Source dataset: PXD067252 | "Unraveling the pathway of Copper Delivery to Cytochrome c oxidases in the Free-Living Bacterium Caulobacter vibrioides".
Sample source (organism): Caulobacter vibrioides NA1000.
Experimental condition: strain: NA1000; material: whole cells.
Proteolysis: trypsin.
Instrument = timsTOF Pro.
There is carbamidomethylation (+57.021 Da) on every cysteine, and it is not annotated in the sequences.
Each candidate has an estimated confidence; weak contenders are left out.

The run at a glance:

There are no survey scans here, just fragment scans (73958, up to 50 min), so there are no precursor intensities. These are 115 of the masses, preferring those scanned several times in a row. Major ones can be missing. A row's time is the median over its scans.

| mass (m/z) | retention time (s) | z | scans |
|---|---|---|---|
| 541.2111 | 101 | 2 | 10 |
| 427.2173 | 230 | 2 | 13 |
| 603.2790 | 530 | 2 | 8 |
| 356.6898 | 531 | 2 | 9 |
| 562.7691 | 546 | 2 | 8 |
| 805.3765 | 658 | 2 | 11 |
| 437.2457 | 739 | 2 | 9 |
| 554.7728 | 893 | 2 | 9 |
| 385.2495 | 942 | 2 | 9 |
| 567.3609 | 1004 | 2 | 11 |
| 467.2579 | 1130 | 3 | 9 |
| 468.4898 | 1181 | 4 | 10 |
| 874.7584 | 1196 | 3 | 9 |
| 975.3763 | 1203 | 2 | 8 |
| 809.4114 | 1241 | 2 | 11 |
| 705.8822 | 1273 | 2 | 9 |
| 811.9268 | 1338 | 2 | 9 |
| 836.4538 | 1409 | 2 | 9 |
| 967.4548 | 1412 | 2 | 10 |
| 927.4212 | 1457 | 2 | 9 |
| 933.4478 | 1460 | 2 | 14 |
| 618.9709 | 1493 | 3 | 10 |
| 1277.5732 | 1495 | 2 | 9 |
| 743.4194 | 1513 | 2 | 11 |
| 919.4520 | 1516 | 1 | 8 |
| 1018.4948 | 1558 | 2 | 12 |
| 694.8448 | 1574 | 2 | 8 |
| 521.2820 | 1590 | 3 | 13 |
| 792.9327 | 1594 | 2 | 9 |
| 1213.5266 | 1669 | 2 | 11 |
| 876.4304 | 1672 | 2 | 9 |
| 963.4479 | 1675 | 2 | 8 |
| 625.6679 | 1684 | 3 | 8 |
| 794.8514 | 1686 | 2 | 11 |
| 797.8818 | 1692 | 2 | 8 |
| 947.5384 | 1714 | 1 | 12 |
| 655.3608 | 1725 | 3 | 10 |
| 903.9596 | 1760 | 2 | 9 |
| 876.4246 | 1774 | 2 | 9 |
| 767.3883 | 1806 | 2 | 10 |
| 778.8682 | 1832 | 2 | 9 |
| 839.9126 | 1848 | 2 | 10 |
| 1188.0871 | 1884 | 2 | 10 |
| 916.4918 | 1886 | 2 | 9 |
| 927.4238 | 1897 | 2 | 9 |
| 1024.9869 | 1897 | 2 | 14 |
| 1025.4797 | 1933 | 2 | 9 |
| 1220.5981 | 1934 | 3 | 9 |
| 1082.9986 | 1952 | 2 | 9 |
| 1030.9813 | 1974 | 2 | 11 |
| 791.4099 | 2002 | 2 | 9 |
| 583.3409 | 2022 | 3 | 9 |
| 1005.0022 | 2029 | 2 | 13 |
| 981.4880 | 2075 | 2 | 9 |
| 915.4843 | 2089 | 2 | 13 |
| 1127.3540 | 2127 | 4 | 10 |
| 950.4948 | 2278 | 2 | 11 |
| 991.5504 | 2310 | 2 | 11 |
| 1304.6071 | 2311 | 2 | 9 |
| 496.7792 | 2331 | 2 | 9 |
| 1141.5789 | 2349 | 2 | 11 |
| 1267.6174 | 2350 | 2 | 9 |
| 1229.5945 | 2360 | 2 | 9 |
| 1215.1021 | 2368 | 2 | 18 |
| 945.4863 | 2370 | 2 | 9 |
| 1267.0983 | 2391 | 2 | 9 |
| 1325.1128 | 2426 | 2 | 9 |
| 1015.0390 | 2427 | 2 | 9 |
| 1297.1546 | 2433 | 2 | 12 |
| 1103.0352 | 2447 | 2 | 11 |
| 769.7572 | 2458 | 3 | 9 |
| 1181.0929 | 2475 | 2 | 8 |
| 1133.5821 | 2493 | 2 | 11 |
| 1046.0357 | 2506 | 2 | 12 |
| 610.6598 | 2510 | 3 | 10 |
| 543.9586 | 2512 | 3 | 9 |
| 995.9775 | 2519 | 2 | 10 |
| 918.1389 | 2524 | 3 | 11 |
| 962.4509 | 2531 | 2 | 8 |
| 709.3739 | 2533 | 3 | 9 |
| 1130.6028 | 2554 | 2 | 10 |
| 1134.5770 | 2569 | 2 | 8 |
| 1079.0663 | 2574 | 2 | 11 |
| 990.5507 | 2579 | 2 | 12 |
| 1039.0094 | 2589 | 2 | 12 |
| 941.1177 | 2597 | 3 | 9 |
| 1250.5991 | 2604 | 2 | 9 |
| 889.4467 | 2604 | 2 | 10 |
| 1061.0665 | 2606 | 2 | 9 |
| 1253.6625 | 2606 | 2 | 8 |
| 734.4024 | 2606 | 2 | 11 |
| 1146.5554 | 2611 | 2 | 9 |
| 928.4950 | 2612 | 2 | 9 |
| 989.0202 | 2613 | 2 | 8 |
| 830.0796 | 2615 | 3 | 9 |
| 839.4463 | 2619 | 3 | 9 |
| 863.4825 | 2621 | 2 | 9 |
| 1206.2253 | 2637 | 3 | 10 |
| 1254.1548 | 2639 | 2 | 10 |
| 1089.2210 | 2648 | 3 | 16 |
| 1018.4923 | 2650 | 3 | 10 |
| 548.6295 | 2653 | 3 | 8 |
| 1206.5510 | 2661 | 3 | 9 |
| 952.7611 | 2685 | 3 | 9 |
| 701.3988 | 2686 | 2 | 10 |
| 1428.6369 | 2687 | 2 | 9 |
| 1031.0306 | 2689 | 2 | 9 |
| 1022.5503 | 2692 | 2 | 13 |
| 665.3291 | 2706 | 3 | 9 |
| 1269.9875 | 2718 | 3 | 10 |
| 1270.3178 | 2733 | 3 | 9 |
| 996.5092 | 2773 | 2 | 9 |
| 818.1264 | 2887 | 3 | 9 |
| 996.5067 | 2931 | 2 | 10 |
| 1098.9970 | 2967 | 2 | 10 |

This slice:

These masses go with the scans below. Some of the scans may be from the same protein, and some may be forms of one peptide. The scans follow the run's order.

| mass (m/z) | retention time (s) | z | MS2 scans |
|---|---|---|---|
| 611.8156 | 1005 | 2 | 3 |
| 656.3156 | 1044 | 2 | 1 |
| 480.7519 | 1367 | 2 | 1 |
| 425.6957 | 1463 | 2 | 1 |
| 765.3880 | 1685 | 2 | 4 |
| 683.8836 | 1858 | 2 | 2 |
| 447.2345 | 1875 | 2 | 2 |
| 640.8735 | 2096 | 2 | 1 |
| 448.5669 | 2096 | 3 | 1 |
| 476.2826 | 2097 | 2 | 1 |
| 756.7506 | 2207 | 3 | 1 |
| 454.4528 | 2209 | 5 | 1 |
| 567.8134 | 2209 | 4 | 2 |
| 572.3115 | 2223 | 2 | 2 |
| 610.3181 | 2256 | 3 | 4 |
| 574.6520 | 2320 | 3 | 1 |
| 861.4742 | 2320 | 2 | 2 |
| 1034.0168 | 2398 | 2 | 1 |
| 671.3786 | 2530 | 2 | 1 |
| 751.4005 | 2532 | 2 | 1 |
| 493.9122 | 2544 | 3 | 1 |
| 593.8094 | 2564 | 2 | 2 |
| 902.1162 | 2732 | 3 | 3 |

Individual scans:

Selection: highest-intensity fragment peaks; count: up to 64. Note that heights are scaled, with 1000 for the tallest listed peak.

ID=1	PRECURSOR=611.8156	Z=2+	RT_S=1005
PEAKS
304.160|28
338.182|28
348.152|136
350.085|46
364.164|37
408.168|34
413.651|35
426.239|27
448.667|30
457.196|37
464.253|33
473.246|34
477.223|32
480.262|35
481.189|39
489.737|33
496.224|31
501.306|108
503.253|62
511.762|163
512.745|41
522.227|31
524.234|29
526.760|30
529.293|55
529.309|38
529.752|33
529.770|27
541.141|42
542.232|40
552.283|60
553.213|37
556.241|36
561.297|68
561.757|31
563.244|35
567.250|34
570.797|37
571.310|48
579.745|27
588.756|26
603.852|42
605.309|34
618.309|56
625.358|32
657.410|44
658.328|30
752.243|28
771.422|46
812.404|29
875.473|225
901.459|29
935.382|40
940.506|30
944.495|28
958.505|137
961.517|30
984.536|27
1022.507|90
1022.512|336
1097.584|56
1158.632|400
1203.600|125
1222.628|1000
Proposed peptide: TVM(ox)SMRPGTVK (almost certain, 99%)
Identified fragments: 348.152 (b3), 501.306 (y5), 503.253 (y9-NH3^2), 511.762 (y9^2), 529.293 (y10-CH4SO^2), 529.752 (b10-H2O^2), 552.283 (y10-H2O^2), 561.297 (y10^2), 657.410 (y6), 771.422 (y7-NH3), 875.473 (y8), 1022.512 (y9), 1222.628 (parent)

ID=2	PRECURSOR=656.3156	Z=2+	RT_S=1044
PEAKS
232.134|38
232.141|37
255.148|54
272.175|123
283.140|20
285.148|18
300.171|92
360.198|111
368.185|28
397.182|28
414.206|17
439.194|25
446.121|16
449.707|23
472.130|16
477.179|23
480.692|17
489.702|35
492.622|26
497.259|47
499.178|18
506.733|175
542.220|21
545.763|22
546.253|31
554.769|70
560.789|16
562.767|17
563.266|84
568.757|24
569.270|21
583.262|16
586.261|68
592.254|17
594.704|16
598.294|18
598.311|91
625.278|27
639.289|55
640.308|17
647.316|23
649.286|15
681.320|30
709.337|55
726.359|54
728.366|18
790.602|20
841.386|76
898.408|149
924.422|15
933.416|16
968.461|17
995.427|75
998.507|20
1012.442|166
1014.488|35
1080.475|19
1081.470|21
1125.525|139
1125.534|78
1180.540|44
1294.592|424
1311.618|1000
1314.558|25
Proposed peptide: WLNGDQTHQGR (almost certain, 99%)
Identified fragments: 232.141 (y2), 272.175 (a2), 300.171 (b2), 360.198 (y3), 397.182 (b3-NH3), 414.206 (b3), 449.707 (y8^2), 497.259 (y4), 506.733 (y9^2), 554.769 (y10-NH3^2), 563.266 (y10^2), 586.261 (b5), 598.311 (y5), 647.316 (parent-H2O^2), 709.337 (y6-NH3), 726.359 (y6), 841.386 (y7), 898.408 (y8), 995.427 (y9-NH3), 1012.442 (y9), 1080.475 (b9), 1081.470 (b9 M+1), 1125.534 (y10), 1311.618 (parent)

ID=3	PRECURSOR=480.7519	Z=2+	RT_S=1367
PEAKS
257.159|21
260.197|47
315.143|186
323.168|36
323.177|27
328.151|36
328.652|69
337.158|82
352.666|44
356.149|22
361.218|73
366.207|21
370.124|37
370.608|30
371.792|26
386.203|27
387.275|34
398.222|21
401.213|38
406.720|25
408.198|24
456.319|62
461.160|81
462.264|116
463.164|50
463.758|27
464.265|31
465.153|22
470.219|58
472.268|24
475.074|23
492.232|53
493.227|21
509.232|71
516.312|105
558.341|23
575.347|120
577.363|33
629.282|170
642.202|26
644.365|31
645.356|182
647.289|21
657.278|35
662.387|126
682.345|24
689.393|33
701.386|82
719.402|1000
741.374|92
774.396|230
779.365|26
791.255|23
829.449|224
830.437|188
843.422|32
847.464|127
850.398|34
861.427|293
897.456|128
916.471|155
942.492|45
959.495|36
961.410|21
Proposed peptide: VSEEELVR (almost certain, 99%)
Identified fragments: 257.159 (y2-NH3), 323.177 (y5^2), 387.275 (y3), 516.312 (y4), 645.356 (y5), 774.396 (y6), 843.422 (y7-H2O), 861.427 (y7)

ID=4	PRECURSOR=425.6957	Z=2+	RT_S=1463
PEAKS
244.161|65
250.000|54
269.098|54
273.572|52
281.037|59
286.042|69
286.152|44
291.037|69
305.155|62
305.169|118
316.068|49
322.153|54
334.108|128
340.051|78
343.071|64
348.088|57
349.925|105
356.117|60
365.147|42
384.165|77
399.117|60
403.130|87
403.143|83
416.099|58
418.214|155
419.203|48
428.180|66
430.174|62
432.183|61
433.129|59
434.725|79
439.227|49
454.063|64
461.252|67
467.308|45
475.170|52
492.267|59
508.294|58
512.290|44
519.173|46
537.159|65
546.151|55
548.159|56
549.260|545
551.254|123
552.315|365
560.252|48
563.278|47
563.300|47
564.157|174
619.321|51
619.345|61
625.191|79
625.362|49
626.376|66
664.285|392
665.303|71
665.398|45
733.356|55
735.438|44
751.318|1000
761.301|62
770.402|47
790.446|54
Proposed peptide: VSDMWGR (almost certain, 98%)
Identified fragments: 334.108 (internal-SDM), 418.214 (y3), 549.260 (y4), 664.285 (y5), 751.318 (y6)

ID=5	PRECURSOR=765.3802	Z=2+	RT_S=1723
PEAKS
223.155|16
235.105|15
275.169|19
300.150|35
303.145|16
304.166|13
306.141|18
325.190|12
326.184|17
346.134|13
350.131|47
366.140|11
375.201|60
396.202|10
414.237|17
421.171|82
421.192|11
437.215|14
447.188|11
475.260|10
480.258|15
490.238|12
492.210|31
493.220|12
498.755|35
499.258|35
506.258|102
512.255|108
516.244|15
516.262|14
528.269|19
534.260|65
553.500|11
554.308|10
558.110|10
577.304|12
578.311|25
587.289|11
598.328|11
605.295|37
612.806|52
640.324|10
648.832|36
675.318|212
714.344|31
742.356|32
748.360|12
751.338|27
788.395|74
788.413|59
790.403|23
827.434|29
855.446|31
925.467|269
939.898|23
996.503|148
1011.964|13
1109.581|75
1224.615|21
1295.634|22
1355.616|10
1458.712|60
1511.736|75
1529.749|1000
Proposed peptide: AYADLAHIYHAER (almost certain, 99%)
Identified fragments: 235.105 (b2), 304.166 (y2), 306.141 (b3), 375.201 (y3), 421.171 (b4), 437.215 (internal-DLAH), 490.238 (y8-NH3^2), 498.755 (y8^2), 499.258 (y8^2 M+1), 512.255 (y4), 516.244 (b5-H2O), 534.260 (b5), 577.304 (a6), 587.289 (b6-H2O), 605.295 (b6), 612.806 (y10^2), 675.318 (y5), 742.356 (b7), 788.413 (y6), 855.446 (b8), 925.467 (y7), 996.503 (y8), 1109.581 (y9), 1224.615 (y10), 1295.634 (y11), 1355.616 (b12), 1458.712 (y12), 1529.749 (parent)

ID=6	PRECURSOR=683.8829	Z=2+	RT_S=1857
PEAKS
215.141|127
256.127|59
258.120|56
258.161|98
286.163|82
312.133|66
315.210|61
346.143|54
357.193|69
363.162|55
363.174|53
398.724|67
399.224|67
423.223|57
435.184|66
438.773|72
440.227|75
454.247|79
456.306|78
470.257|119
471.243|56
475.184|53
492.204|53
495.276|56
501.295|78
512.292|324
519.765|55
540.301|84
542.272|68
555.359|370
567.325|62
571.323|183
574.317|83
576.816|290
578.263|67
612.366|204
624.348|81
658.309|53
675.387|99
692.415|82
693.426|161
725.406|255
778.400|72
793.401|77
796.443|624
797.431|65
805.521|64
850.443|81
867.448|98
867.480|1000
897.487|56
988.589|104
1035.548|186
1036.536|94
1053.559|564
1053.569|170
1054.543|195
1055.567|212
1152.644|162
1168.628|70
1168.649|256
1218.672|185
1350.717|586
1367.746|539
Proposed peptide: TIVWAANVHTVR (almost certain, 99%)
Identified fragments: 215.141 (b2), 357.193 (internal-VWA), 398.724 (y7^2), 399.224 (y7^2 M+1), 512.292 (y4), 571.323 (b5), 576.816 (y10^2), 624.348 (b6-H2O), 725.406 (y6), 796.443 (y7), 850.443 (y8-NH3), 867.480 (y8), 1035.548 (y9-H2O), 1036.536 (y9-NH3), 1053.559 (y9)

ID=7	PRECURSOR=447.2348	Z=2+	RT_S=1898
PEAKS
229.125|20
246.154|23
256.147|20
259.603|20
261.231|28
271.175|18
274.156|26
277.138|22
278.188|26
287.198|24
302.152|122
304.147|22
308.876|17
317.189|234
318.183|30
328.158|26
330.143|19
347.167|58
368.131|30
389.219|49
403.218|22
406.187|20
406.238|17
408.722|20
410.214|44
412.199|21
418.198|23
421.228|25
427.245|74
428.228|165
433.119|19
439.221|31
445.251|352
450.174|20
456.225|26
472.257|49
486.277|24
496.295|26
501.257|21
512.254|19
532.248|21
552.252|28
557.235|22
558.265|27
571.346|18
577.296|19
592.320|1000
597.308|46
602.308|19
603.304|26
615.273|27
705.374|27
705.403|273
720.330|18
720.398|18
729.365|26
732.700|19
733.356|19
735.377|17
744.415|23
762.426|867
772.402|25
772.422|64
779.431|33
Proposed peptide: MGLFQAAR (almost certain, 99%)
Identified fragments: 246.154 (y2), 274.156 (a3), 302.152 (b3), 317.189 (y3), 318.183 (internal-GLF), 389.219 (internal-LFQ), 428.228 (y4-NH3), 445.251 (y4), 592.320 (y5), 705.403 (y6), 762.426 (y7)

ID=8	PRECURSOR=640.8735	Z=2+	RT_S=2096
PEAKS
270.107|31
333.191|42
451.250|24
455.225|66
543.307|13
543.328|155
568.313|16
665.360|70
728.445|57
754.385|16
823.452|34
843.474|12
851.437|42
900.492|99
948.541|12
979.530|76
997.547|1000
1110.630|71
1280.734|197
Proposed peptide: LGLPGDGKPIWK (almost certain, 99%)
Identified fragments: 270.107 (internal-PGD), 333.191 (y2), 455.225 (internal-PGDGK), 543.328 (y4), 728.445 (y6), 843.474 (y7), 900.492 (y8), 948.541 (b10), 979.530 (y9-H2O), 997.547 (y9), 1110.630 (y10), 1280.734 (parent)

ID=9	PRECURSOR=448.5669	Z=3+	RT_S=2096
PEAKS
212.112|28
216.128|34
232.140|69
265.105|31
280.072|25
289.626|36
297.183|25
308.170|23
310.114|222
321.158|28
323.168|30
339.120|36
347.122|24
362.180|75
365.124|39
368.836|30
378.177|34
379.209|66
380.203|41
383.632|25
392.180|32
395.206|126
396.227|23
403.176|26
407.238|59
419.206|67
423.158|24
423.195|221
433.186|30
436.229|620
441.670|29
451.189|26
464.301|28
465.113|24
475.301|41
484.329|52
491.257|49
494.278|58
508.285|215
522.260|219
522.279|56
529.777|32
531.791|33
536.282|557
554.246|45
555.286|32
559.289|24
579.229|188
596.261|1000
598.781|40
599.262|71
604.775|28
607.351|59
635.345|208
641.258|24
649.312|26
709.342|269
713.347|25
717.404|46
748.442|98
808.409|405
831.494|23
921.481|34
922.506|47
Proposed peptide: LDGHIVICGFGR (almost certain, 99%)
Identified fragments: 232.140 (y2), 308.170 (internal-GHI), 310.114 (internal-DGH), 362.180 (y3-NH3), 365.124 (internal-CGF), 379.209 (y3), 407.238 (internal-GHIV), 419.206 (y4-NH3), 423.195 (b4), 436.229 (y4), 508.285 (a5), 529.777 (y9^2), 536.282 (b5), 579.229 (y5-NH3), 596.261 (y5), 607.351 (a6), 635.345 (b6), 709.342 (y6), 748.442 (b7), 808.409 (y7), 921.481 (y8)

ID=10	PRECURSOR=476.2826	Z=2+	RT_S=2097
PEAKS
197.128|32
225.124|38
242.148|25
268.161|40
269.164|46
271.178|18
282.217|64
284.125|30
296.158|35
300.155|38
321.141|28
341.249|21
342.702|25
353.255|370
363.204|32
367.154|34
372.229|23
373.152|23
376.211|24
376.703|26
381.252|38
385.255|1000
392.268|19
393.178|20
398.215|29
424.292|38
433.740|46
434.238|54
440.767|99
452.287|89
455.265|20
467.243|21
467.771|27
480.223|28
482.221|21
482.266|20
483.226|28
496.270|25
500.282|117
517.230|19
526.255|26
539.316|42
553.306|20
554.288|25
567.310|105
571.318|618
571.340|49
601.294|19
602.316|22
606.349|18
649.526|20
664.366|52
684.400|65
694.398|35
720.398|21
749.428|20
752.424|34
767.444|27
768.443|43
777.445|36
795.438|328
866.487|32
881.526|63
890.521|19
Proposed peptide: ALT(-h2o)LADPIR (highly likely, 90%)
Identified fragments: 197.128 (internal-LT(-h2o)), 268.161 (b3), 271.178 (y2-NH3), 284.125 (internal-ADP), 300.155 (internal-LAD), 342.702 (y6^2), 353.255 (a4), 381.252 (b4), 385.255 (y3), 424.292 (a5), 440.767 (y8^2), 452.287 (b5), 467.771 (parent-NH3^2), 482.266 (y4-H2O), 500.282 (y4), 539.316 (a6), 553.306 (y5-H2O), 554.288 (y5-NH3), 567.310 (b6), 571.318 (y5), 664.366 (b7), 684.400 (y6), 749.428 (y7-H2O), 767.444 (y7), 777.445 (b8)

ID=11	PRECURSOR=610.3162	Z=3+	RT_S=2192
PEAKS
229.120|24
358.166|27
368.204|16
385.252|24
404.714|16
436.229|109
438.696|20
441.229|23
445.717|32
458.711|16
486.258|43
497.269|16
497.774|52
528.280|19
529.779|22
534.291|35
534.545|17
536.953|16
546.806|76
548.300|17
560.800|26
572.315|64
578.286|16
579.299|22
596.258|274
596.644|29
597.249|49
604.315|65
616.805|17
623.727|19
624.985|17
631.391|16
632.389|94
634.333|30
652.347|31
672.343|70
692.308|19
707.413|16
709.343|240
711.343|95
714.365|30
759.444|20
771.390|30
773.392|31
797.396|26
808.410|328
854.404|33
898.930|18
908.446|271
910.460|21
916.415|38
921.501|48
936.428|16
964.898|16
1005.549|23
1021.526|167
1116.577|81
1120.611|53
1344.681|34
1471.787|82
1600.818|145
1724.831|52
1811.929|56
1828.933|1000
Relative to scan 9, the neutral mass is about 485.25 Da heavier. The peaks in common include that scan's y4, y5, y6, y7, y8 and y9^2. Shifted by that mass: that scan's b4 to 908.446 (b8 here), b5 to 1021.526 (b9 here), b6 to 1120.611 (b10 here).
Proposed peptide: DIEKLDGHIVICGFGR (almost certain, 99%)
Identified fragments: 229.120 (b2), 358.166 (b3), 404.714 (y7^2), 436.229 (y4), 445.717 (b8-H2O^2), 486.258 (b4), 529.779 (y9^2), 560.800 (b10^2), 596.258 (y5), 604.315 (parent-H2O^3), 672.343 (y12^2), 692.308 (y6-NH3), 709.343 (y6), 714.365 (b6), 771.390 (b7), 808.410 (y7), 908.446 (b8), 921.501 (y8), 1021.526 (b9), 1120.611 (b10), 1471.787 (y13), 1600.818 (y14), 1828.933 (parent)

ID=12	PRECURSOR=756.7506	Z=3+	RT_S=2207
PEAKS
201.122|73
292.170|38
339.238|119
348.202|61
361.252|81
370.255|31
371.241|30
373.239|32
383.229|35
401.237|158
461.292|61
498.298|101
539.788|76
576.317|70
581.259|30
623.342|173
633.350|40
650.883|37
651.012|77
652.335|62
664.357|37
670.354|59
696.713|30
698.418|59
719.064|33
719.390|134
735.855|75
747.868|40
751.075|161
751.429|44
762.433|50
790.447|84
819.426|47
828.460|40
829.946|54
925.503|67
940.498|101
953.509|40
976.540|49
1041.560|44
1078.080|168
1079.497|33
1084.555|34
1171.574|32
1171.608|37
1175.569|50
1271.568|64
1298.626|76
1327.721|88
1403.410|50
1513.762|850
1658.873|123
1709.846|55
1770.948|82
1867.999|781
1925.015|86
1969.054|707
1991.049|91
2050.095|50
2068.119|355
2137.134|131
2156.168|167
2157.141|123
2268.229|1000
Proposed peptide: ISVTPLHIDLTHNETVHTLK (almost certain, 99%)
Identified fragments: 201.122 (b2), 348.202 (internal-PLH), 383.229 (b4-H2O), 401.237 (b4), 498.298 (b5), 539.788 (y9^2), 576.317 (internal-PLHID), 698.418 (y6), 751.075 (parent-NH3^3), 925.503 (y16-H2O^2), 976.540 (b9), 1078.080 (y19^2), 1327.721 (b12), 1770.948 (b16), 1867.999 (y16), 1969.054 (y17), 1991.049 (b18-H2O), 2050.095 (y18-H2O), 2068.119 (y18), 2137.134 (y19-H2O), 2268.229 (parent)

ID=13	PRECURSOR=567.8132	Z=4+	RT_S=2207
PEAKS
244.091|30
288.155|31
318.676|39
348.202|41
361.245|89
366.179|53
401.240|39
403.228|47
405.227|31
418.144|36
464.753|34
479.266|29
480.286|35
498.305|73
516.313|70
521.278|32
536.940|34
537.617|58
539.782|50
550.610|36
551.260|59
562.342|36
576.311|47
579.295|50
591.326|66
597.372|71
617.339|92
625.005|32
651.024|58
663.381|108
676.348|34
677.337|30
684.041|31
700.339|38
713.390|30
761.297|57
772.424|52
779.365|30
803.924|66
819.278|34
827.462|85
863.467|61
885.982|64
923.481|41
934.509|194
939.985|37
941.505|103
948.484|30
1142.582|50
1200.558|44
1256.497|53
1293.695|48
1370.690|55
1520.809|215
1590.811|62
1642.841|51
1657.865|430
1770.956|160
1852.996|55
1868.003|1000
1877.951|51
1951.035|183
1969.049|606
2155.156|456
The same neutral mass as scan 12, at another charge and at about the same time. The peaks in common include scan 12's b4, y9^2, y16 and y17.
Proposed peptide: ISVTPLHIDLTHNETVHTLK (almost certain, 99%)
Identified fragments: 288.155 (internal-SVT), 348.202 (internal-PLH), 361.245 (y3), 366.179 (internal-HID), 401.240 (b4), 405.227 (y7-H2O^2), 480.286 (b5-H2O), 498.305 (y4), 539.782 (y9^2), 576.311 (internal-PLHID), 597.372 (y5), 827.462 (y7), 885.982 (b16^2), 934.509 (y16^2), 941.505 (y8), 1520.809 (y13), 1657.865 (y14), 1868.003 (y16), 1951.035 (y17-H2O), 1969.049 (y17), 2155.156 (y19)

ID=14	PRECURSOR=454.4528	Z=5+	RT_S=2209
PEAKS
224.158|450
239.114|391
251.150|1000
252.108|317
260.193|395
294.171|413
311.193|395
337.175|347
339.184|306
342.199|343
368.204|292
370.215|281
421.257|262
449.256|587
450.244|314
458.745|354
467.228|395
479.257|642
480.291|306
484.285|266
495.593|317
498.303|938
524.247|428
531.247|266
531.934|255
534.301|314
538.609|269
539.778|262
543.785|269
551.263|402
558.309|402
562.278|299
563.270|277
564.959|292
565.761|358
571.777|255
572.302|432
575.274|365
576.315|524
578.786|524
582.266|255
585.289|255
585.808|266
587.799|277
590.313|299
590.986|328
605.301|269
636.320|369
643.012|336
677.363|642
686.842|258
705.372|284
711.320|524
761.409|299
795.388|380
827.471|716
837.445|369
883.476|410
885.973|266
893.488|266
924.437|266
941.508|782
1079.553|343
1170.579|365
The same neutral mass as scan 13, in a different charge state and at about the same time. Recurring here: that scan's b16^2, y4, y7, y8 and y9^2.
Proposed peptide: ISVTPLHIDLTHNETVHTLK (highly likely, 90%)
Identified fragments: 260.193 (y2), 480.291 (b5-H2O), 498.303 (y4), 539.778 (y9^2), 590.313 (y10^2), 590.986 (b16^3), 827.471 (y7), 885.973 (b16^2), 941.508 (y8)

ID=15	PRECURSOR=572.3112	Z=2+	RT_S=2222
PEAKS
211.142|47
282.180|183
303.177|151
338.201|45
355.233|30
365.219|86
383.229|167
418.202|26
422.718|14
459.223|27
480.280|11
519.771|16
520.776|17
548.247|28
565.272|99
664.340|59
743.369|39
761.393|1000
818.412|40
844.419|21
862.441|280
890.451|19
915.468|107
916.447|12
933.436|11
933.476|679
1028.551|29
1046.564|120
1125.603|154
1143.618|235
Proposed peptide: LPPTEFGVQR (about even, 60%) / other (about even, 40%)
Identified fragments: 211.142 (b2), 303.177 (y2), 818.412 (y7-H2O), 915.468 (y8-H2O), 916.447 (y8-NH3), 933.476 (y8), 1143.618 (parent)

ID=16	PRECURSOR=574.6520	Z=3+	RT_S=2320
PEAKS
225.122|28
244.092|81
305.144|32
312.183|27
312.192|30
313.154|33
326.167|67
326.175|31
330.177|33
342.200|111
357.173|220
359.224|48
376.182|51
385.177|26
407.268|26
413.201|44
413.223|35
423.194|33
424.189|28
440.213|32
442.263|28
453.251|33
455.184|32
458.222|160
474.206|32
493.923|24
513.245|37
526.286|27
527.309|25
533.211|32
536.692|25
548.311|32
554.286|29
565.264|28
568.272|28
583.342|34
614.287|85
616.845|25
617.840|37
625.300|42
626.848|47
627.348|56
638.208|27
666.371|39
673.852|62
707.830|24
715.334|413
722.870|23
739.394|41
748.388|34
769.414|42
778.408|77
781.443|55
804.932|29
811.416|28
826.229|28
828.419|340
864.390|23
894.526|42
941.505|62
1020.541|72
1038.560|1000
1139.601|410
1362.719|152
Proposed peptide: LLDQLTPLITTHDGGK (almost certain, 99%)
Identified fragments: 244.092 (internal-DQ), 312.192 (internal-LTP), 342.200 (b3), 357.173 (internal-LDQ), 376.182 (y4), 455.184 (internal-TTHD), 458.222 (internal-DQLT), 513.245 (y5), 583.342 (b5), 614.287 (y6), 617.840 (y12-H2O^2), 626.848 (y12^2), 627.348 (y12^2 M+1), 715.334 (y7), 748.388 (y14^2), 781.443 (b7), 804.932 (y15^2), 828.419 (y8), 894.526 (b8), 941.505 (y9), 1020.541 (y10-H2O), 1038.560 (y10), 1139.601 (y11)

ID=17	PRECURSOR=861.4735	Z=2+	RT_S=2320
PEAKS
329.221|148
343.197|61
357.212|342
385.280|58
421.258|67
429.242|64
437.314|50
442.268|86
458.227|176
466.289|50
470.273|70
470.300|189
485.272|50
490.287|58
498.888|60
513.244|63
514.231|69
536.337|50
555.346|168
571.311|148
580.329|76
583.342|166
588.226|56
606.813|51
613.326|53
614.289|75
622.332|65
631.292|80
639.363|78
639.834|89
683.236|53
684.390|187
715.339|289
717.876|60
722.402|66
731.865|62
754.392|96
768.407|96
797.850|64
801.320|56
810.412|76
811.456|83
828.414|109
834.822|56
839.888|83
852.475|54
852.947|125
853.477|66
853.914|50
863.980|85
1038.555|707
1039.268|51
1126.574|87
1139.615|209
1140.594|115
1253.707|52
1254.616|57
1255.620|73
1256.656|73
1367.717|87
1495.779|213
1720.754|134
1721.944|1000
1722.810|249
Same neutral mass as scan 16, at another charge and at about the same time. The peaks in common include scan 16's b5, y5, y6, y7, y8, y10 and y11.
Proposed peptide: LLDQLTPLITTHDGGK (highly likely, 90%)
Identified fragments: 343.197 (internal-QLT), 458.227 (internal-DQLT), 513.244 (y5), 555.346 (a5), 583.342 (b5), 614.289 (y6), 684.390 (b6), 715.339 (y7), 722.402 (b13-H2O^2), 810.412 (y8-H2O), 828.414 (y8), 852.475 (parent-H2O^2), 852.947 (parent-NH3^2), 1038.555 (y10), 1139.615 (y11), 1495.779 (y14), 1721.944 (parent)

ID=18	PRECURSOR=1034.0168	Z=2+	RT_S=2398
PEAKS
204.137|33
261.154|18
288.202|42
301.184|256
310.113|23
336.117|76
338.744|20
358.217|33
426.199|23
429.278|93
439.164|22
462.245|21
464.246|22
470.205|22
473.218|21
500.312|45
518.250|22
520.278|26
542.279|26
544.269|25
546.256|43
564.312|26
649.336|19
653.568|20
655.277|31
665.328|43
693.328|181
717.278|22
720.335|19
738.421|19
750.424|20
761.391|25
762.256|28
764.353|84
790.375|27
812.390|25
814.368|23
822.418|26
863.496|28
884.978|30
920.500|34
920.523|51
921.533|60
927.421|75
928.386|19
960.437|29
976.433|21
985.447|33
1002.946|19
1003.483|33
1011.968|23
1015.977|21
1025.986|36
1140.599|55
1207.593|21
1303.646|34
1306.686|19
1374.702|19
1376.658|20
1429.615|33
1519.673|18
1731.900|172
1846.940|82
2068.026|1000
Proposed peptide: GYDPLFAYGYGLSYAKPGK (almost certain, 99%)
Identified fragments: 204.137 (y2), 301.184 (y3), 336.117 (b3), 429.278 (y4), 500.312 (y5), 546.256 (b5), 649.336 (internal-PLFAYG), 665.328 (a6), 693.328 (b6), 750.424 (y7), 761.391 (y14^2), 764.353 (b7), 863.496 (y8), 920.523 (y9), 921.533 (y9 M+1), 927.421 (b8), 1140.599 (y11), 1303.646 (y12), 1374.702 (y13), 1731.900 (y16), 1846.940 (y17)

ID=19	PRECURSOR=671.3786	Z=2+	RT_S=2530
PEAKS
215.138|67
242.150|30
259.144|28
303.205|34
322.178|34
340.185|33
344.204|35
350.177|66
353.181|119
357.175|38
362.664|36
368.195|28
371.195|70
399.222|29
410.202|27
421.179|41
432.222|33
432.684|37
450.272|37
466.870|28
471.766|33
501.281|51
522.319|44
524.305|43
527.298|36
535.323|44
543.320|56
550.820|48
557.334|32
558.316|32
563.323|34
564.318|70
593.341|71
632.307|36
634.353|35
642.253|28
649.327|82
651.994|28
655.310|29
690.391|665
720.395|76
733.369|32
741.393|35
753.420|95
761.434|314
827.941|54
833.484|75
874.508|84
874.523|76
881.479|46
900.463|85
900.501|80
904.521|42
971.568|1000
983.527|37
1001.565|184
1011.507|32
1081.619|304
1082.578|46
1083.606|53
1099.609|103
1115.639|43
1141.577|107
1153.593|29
Proposed peptide: EIQPLAPFLASR (almost certain, 99%)
Identified fragments: 215.138 (a2), 242.150 (internal-IQ), 353.181 (b3-H2O), 371.195 (b3), 563.323 (b5-H2O), 593.341 (y5), 634.353 (b6-H2O), 690.391 (y6), 761.434 (y7), 874.508 (y8), 971.568 (y9), 1081.619 (y10-H2O), 1082.578 (y10-NH3), 1099.609 (y10)

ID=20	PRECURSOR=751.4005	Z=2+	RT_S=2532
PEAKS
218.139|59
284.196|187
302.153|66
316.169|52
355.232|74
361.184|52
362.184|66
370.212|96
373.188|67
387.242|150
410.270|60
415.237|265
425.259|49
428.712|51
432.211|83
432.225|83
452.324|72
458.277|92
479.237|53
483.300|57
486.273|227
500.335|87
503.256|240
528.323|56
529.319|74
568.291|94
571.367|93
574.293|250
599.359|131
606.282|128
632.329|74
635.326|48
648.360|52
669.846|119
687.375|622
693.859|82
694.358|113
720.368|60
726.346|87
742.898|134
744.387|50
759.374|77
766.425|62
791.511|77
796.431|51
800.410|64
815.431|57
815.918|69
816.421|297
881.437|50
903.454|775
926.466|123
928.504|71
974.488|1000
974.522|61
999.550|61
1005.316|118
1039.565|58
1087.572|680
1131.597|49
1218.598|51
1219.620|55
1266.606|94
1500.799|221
Proposed peptide: IGLMLASELAAAGER (highly likely, 90%)
Identified fragments: 284.196 (b3), 302.153 (internal-GLM), 316.169 (internal-MLA), 361.184 (y3), 387.242 (a4), 415.237 (b4), 432.225 (y4), 479.237 (y10-NH3^2), 503.256 (y5), 528.323 (b5), 571.367 (a6), 574.293 (y6), 599.359 (b6), 687.375 (y7), 742.898 (parent-NH3^2), 815.431 (b8), 816.421 (y8), 903.454 (y9), 928.504 (b9), 974.488 (y10), 999.550 (b10), 1087.572 (y11), 1218.598 (y12)

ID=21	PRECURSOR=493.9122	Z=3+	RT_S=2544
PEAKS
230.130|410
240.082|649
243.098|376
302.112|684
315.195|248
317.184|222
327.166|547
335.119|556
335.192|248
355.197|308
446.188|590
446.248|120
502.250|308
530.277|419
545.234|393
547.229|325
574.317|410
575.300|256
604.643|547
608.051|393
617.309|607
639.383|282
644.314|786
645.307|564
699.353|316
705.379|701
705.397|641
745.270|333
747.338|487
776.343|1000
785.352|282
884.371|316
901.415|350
Proposed peptide: DWKDVMWAISTK (highly likely, 90%)
Identified fragments: 302.112 (b2), 317.184 (y3-H2O), 335.192 (y3), 502.250 (internal-MWAI), 545.234 (b4), 644.314 (b5), 705.397 (y6)

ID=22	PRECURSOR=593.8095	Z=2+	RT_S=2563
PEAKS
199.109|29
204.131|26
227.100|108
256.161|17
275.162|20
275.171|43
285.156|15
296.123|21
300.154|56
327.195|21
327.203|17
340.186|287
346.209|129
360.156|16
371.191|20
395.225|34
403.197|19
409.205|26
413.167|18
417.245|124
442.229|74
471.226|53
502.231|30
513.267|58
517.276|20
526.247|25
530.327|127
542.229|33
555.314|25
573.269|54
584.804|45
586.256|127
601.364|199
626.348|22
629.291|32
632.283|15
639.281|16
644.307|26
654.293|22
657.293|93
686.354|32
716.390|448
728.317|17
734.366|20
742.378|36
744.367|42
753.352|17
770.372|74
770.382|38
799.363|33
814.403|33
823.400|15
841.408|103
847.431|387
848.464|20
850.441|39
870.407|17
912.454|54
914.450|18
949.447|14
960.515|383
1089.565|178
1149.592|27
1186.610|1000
Proposed peptide: unidentified

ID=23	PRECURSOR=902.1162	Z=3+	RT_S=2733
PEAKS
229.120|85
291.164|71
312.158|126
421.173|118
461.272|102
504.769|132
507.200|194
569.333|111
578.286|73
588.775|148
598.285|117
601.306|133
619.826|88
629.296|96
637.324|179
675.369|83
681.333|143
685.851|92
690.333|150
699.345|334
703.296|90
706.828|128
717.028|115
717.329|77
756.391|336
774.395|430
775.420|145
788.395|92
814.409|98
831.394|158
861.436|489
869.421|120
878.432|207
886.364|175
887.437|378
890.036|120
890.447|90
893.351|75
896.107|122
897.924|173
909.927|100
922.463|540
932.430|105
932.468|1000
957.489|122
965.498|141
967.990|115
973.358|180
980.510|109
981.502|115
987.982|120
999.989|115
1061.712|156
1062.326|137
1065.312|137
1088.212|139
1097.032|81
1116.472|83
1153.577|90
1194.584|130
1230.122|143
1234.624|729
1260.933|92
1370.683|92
Proposed peptide: DITVIEHTPIDYLDFASPESGLGSK (highly likely, 90%)
Identified fragments: 229.120 (b2), 291.164 (y3), 312.158 (b3-H2O), 421.173 (internal-DFAS), 461.272 (y5), 588.775 (y12-H2O^2), 690.333 (b12-H2O^2), 699.345 (b12^2), 756.391 (y8-H2O), 774.395 (y8), 861.436 (y9), 896.107 (parent-H2O^3), 922.463 (b16^2), 932.468 (y10), 1194.584 (y12), 1230.122 (y23-NH3^2), 1234.624 (b11)

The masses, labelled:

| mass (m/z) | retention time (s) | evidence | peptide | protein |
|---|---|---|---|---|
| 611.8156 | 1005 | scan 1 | TVM(ox)SMRPGTVK | 3-polyprenyl-4-hydroxybenzoate decarboxylase (A0A0H3C3A6) |
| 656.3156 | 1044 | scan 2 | WLNGDQTHQGR | Beta-galactosidase (A0A0H3CBS5) |
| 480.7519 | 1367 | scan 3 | VSEEELVR | Glucan 1,4-beta-glucosidase (A0A0H3C7X7) |
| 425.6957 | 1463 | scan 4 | VSDMWGR | 3-polyprenyl-4-hydroxybenzoate decarboxylase (A0A0H3C3A6) |
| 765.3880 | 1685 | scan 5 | AYADLAHIYHAER | gmk |
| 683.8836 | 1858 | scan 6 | TIVWAANVHTVR | Erythromycin esterase family protein (A0A0H3C6M4) |
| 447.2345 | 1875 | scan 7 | MGLFQAAR | Glucan 1,4-beta-glucosidase (A0A0H3C7X7) |
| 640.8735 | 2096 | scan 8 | LGLPGDGKPIWK | 3-polyprenyl-4-hydroxybenzoate decarboxylase (A0A0H3C3A6) |
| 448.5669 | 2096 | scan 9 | LDGHIVICGFGR | Potassium channel protein (A0A0H3CA15) |
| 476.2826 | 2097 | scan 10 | ALT(-h2o)LADPIR | surE |
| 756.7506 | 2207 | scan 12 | ISVTPLHIDLTHNETVHTLK | surE |
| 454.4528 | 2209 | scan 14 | ISVTPLHIDLTHNETVHTLK | surE |
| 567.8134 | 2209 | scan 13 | ISVTPLHIDLTHNETVHTLK | surE |
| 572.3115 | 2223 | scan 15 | LPPTEFGVQR (uncertain) | Beta-galactosidase (A0A0H3CBS5), if the peptide is right |
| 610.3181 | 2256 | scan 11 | DIEKLDGHIVICGFGR | Potassium channel protein (A0A0H3CA15) |
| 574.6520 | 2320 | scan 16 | LLDQLTPLITTHDGGK | Beta-galactosidase (A0A0H3CBS5) |
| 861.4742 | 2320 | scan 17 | LLDQLTPLITTHDGGK | Beta-galactosidase (A0A0H3CBS5) |
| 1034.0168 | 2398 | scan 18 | GYDPLFAYGYGLSYAKPGK | Glucan 1,4-beta-glucosidase (A0A0H3C7X7) |
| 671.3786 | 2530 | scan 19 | EIQPLAPFLASR | Erythromycin esterase family protein (A0A0H3C6M4) |
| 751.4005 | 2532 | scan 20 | IGLMLASELAAAGER | Potassium channel protein (A0A0H3CA15) |
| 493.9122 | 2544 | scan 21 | DWKDVMWAISTK | 3-polyprenyl-4-hydroxybenzoate decarboxylase (A0A0H3C3A6) |
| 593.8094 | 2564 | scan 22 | not assigned | - |
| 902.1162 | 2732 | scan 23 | DITVIEHTPIDYLDFASPESGLGSK | 3-polyprenyl-4-hydroxybenzoate decarboxylase (A0A0H3C3A6) |

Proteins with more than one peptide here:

- Scans 1, 4, 8, 21 and 23: 5 peptides of 3-polyprenyl-4-hydroxybenzoate decarboxylase (CCNA_00315, A0A0H3C3A6). These scans cover residues 123-133, 419-430, 436-460 and 491-509 of its 509 residues.
- Scans 2, 16 and 17: 2 peptides of Beta-galactosidase (CCNA_02891, A0A0H3CBS5). These scans cover residues 485-500 and 598-608 of its 628 residues. Scan 15 may belong here too.
- Scans 3, 7 and 18: 3 peptides of Glucan 1,4-beta-glucosidase (CCNA_00839, A0A0H3C7X7). These scans cover residues 269-276, 396-403 and 630-648 of its 826 residues.
- Scans 6 and 19: 2 peptides of Erythromycin esterase family protein (CCNA_00910, A0A0H3C6M4). These scans cover residues 120-131 and 270-281 of its 396 residues.
- Scans 9, 11 and 20: 3 peptides of Potassium channel protein (CCNA_01688, A0A0H3CA15). These scans cover residues 113-143 of its 347 residues.
- Scans 10, 12, 13 and 14: 2 peptides of 5'-nucleotidase SurE (surE, B8GX52). These scans cover residues 45-53 and 231-250 of its 263 residues.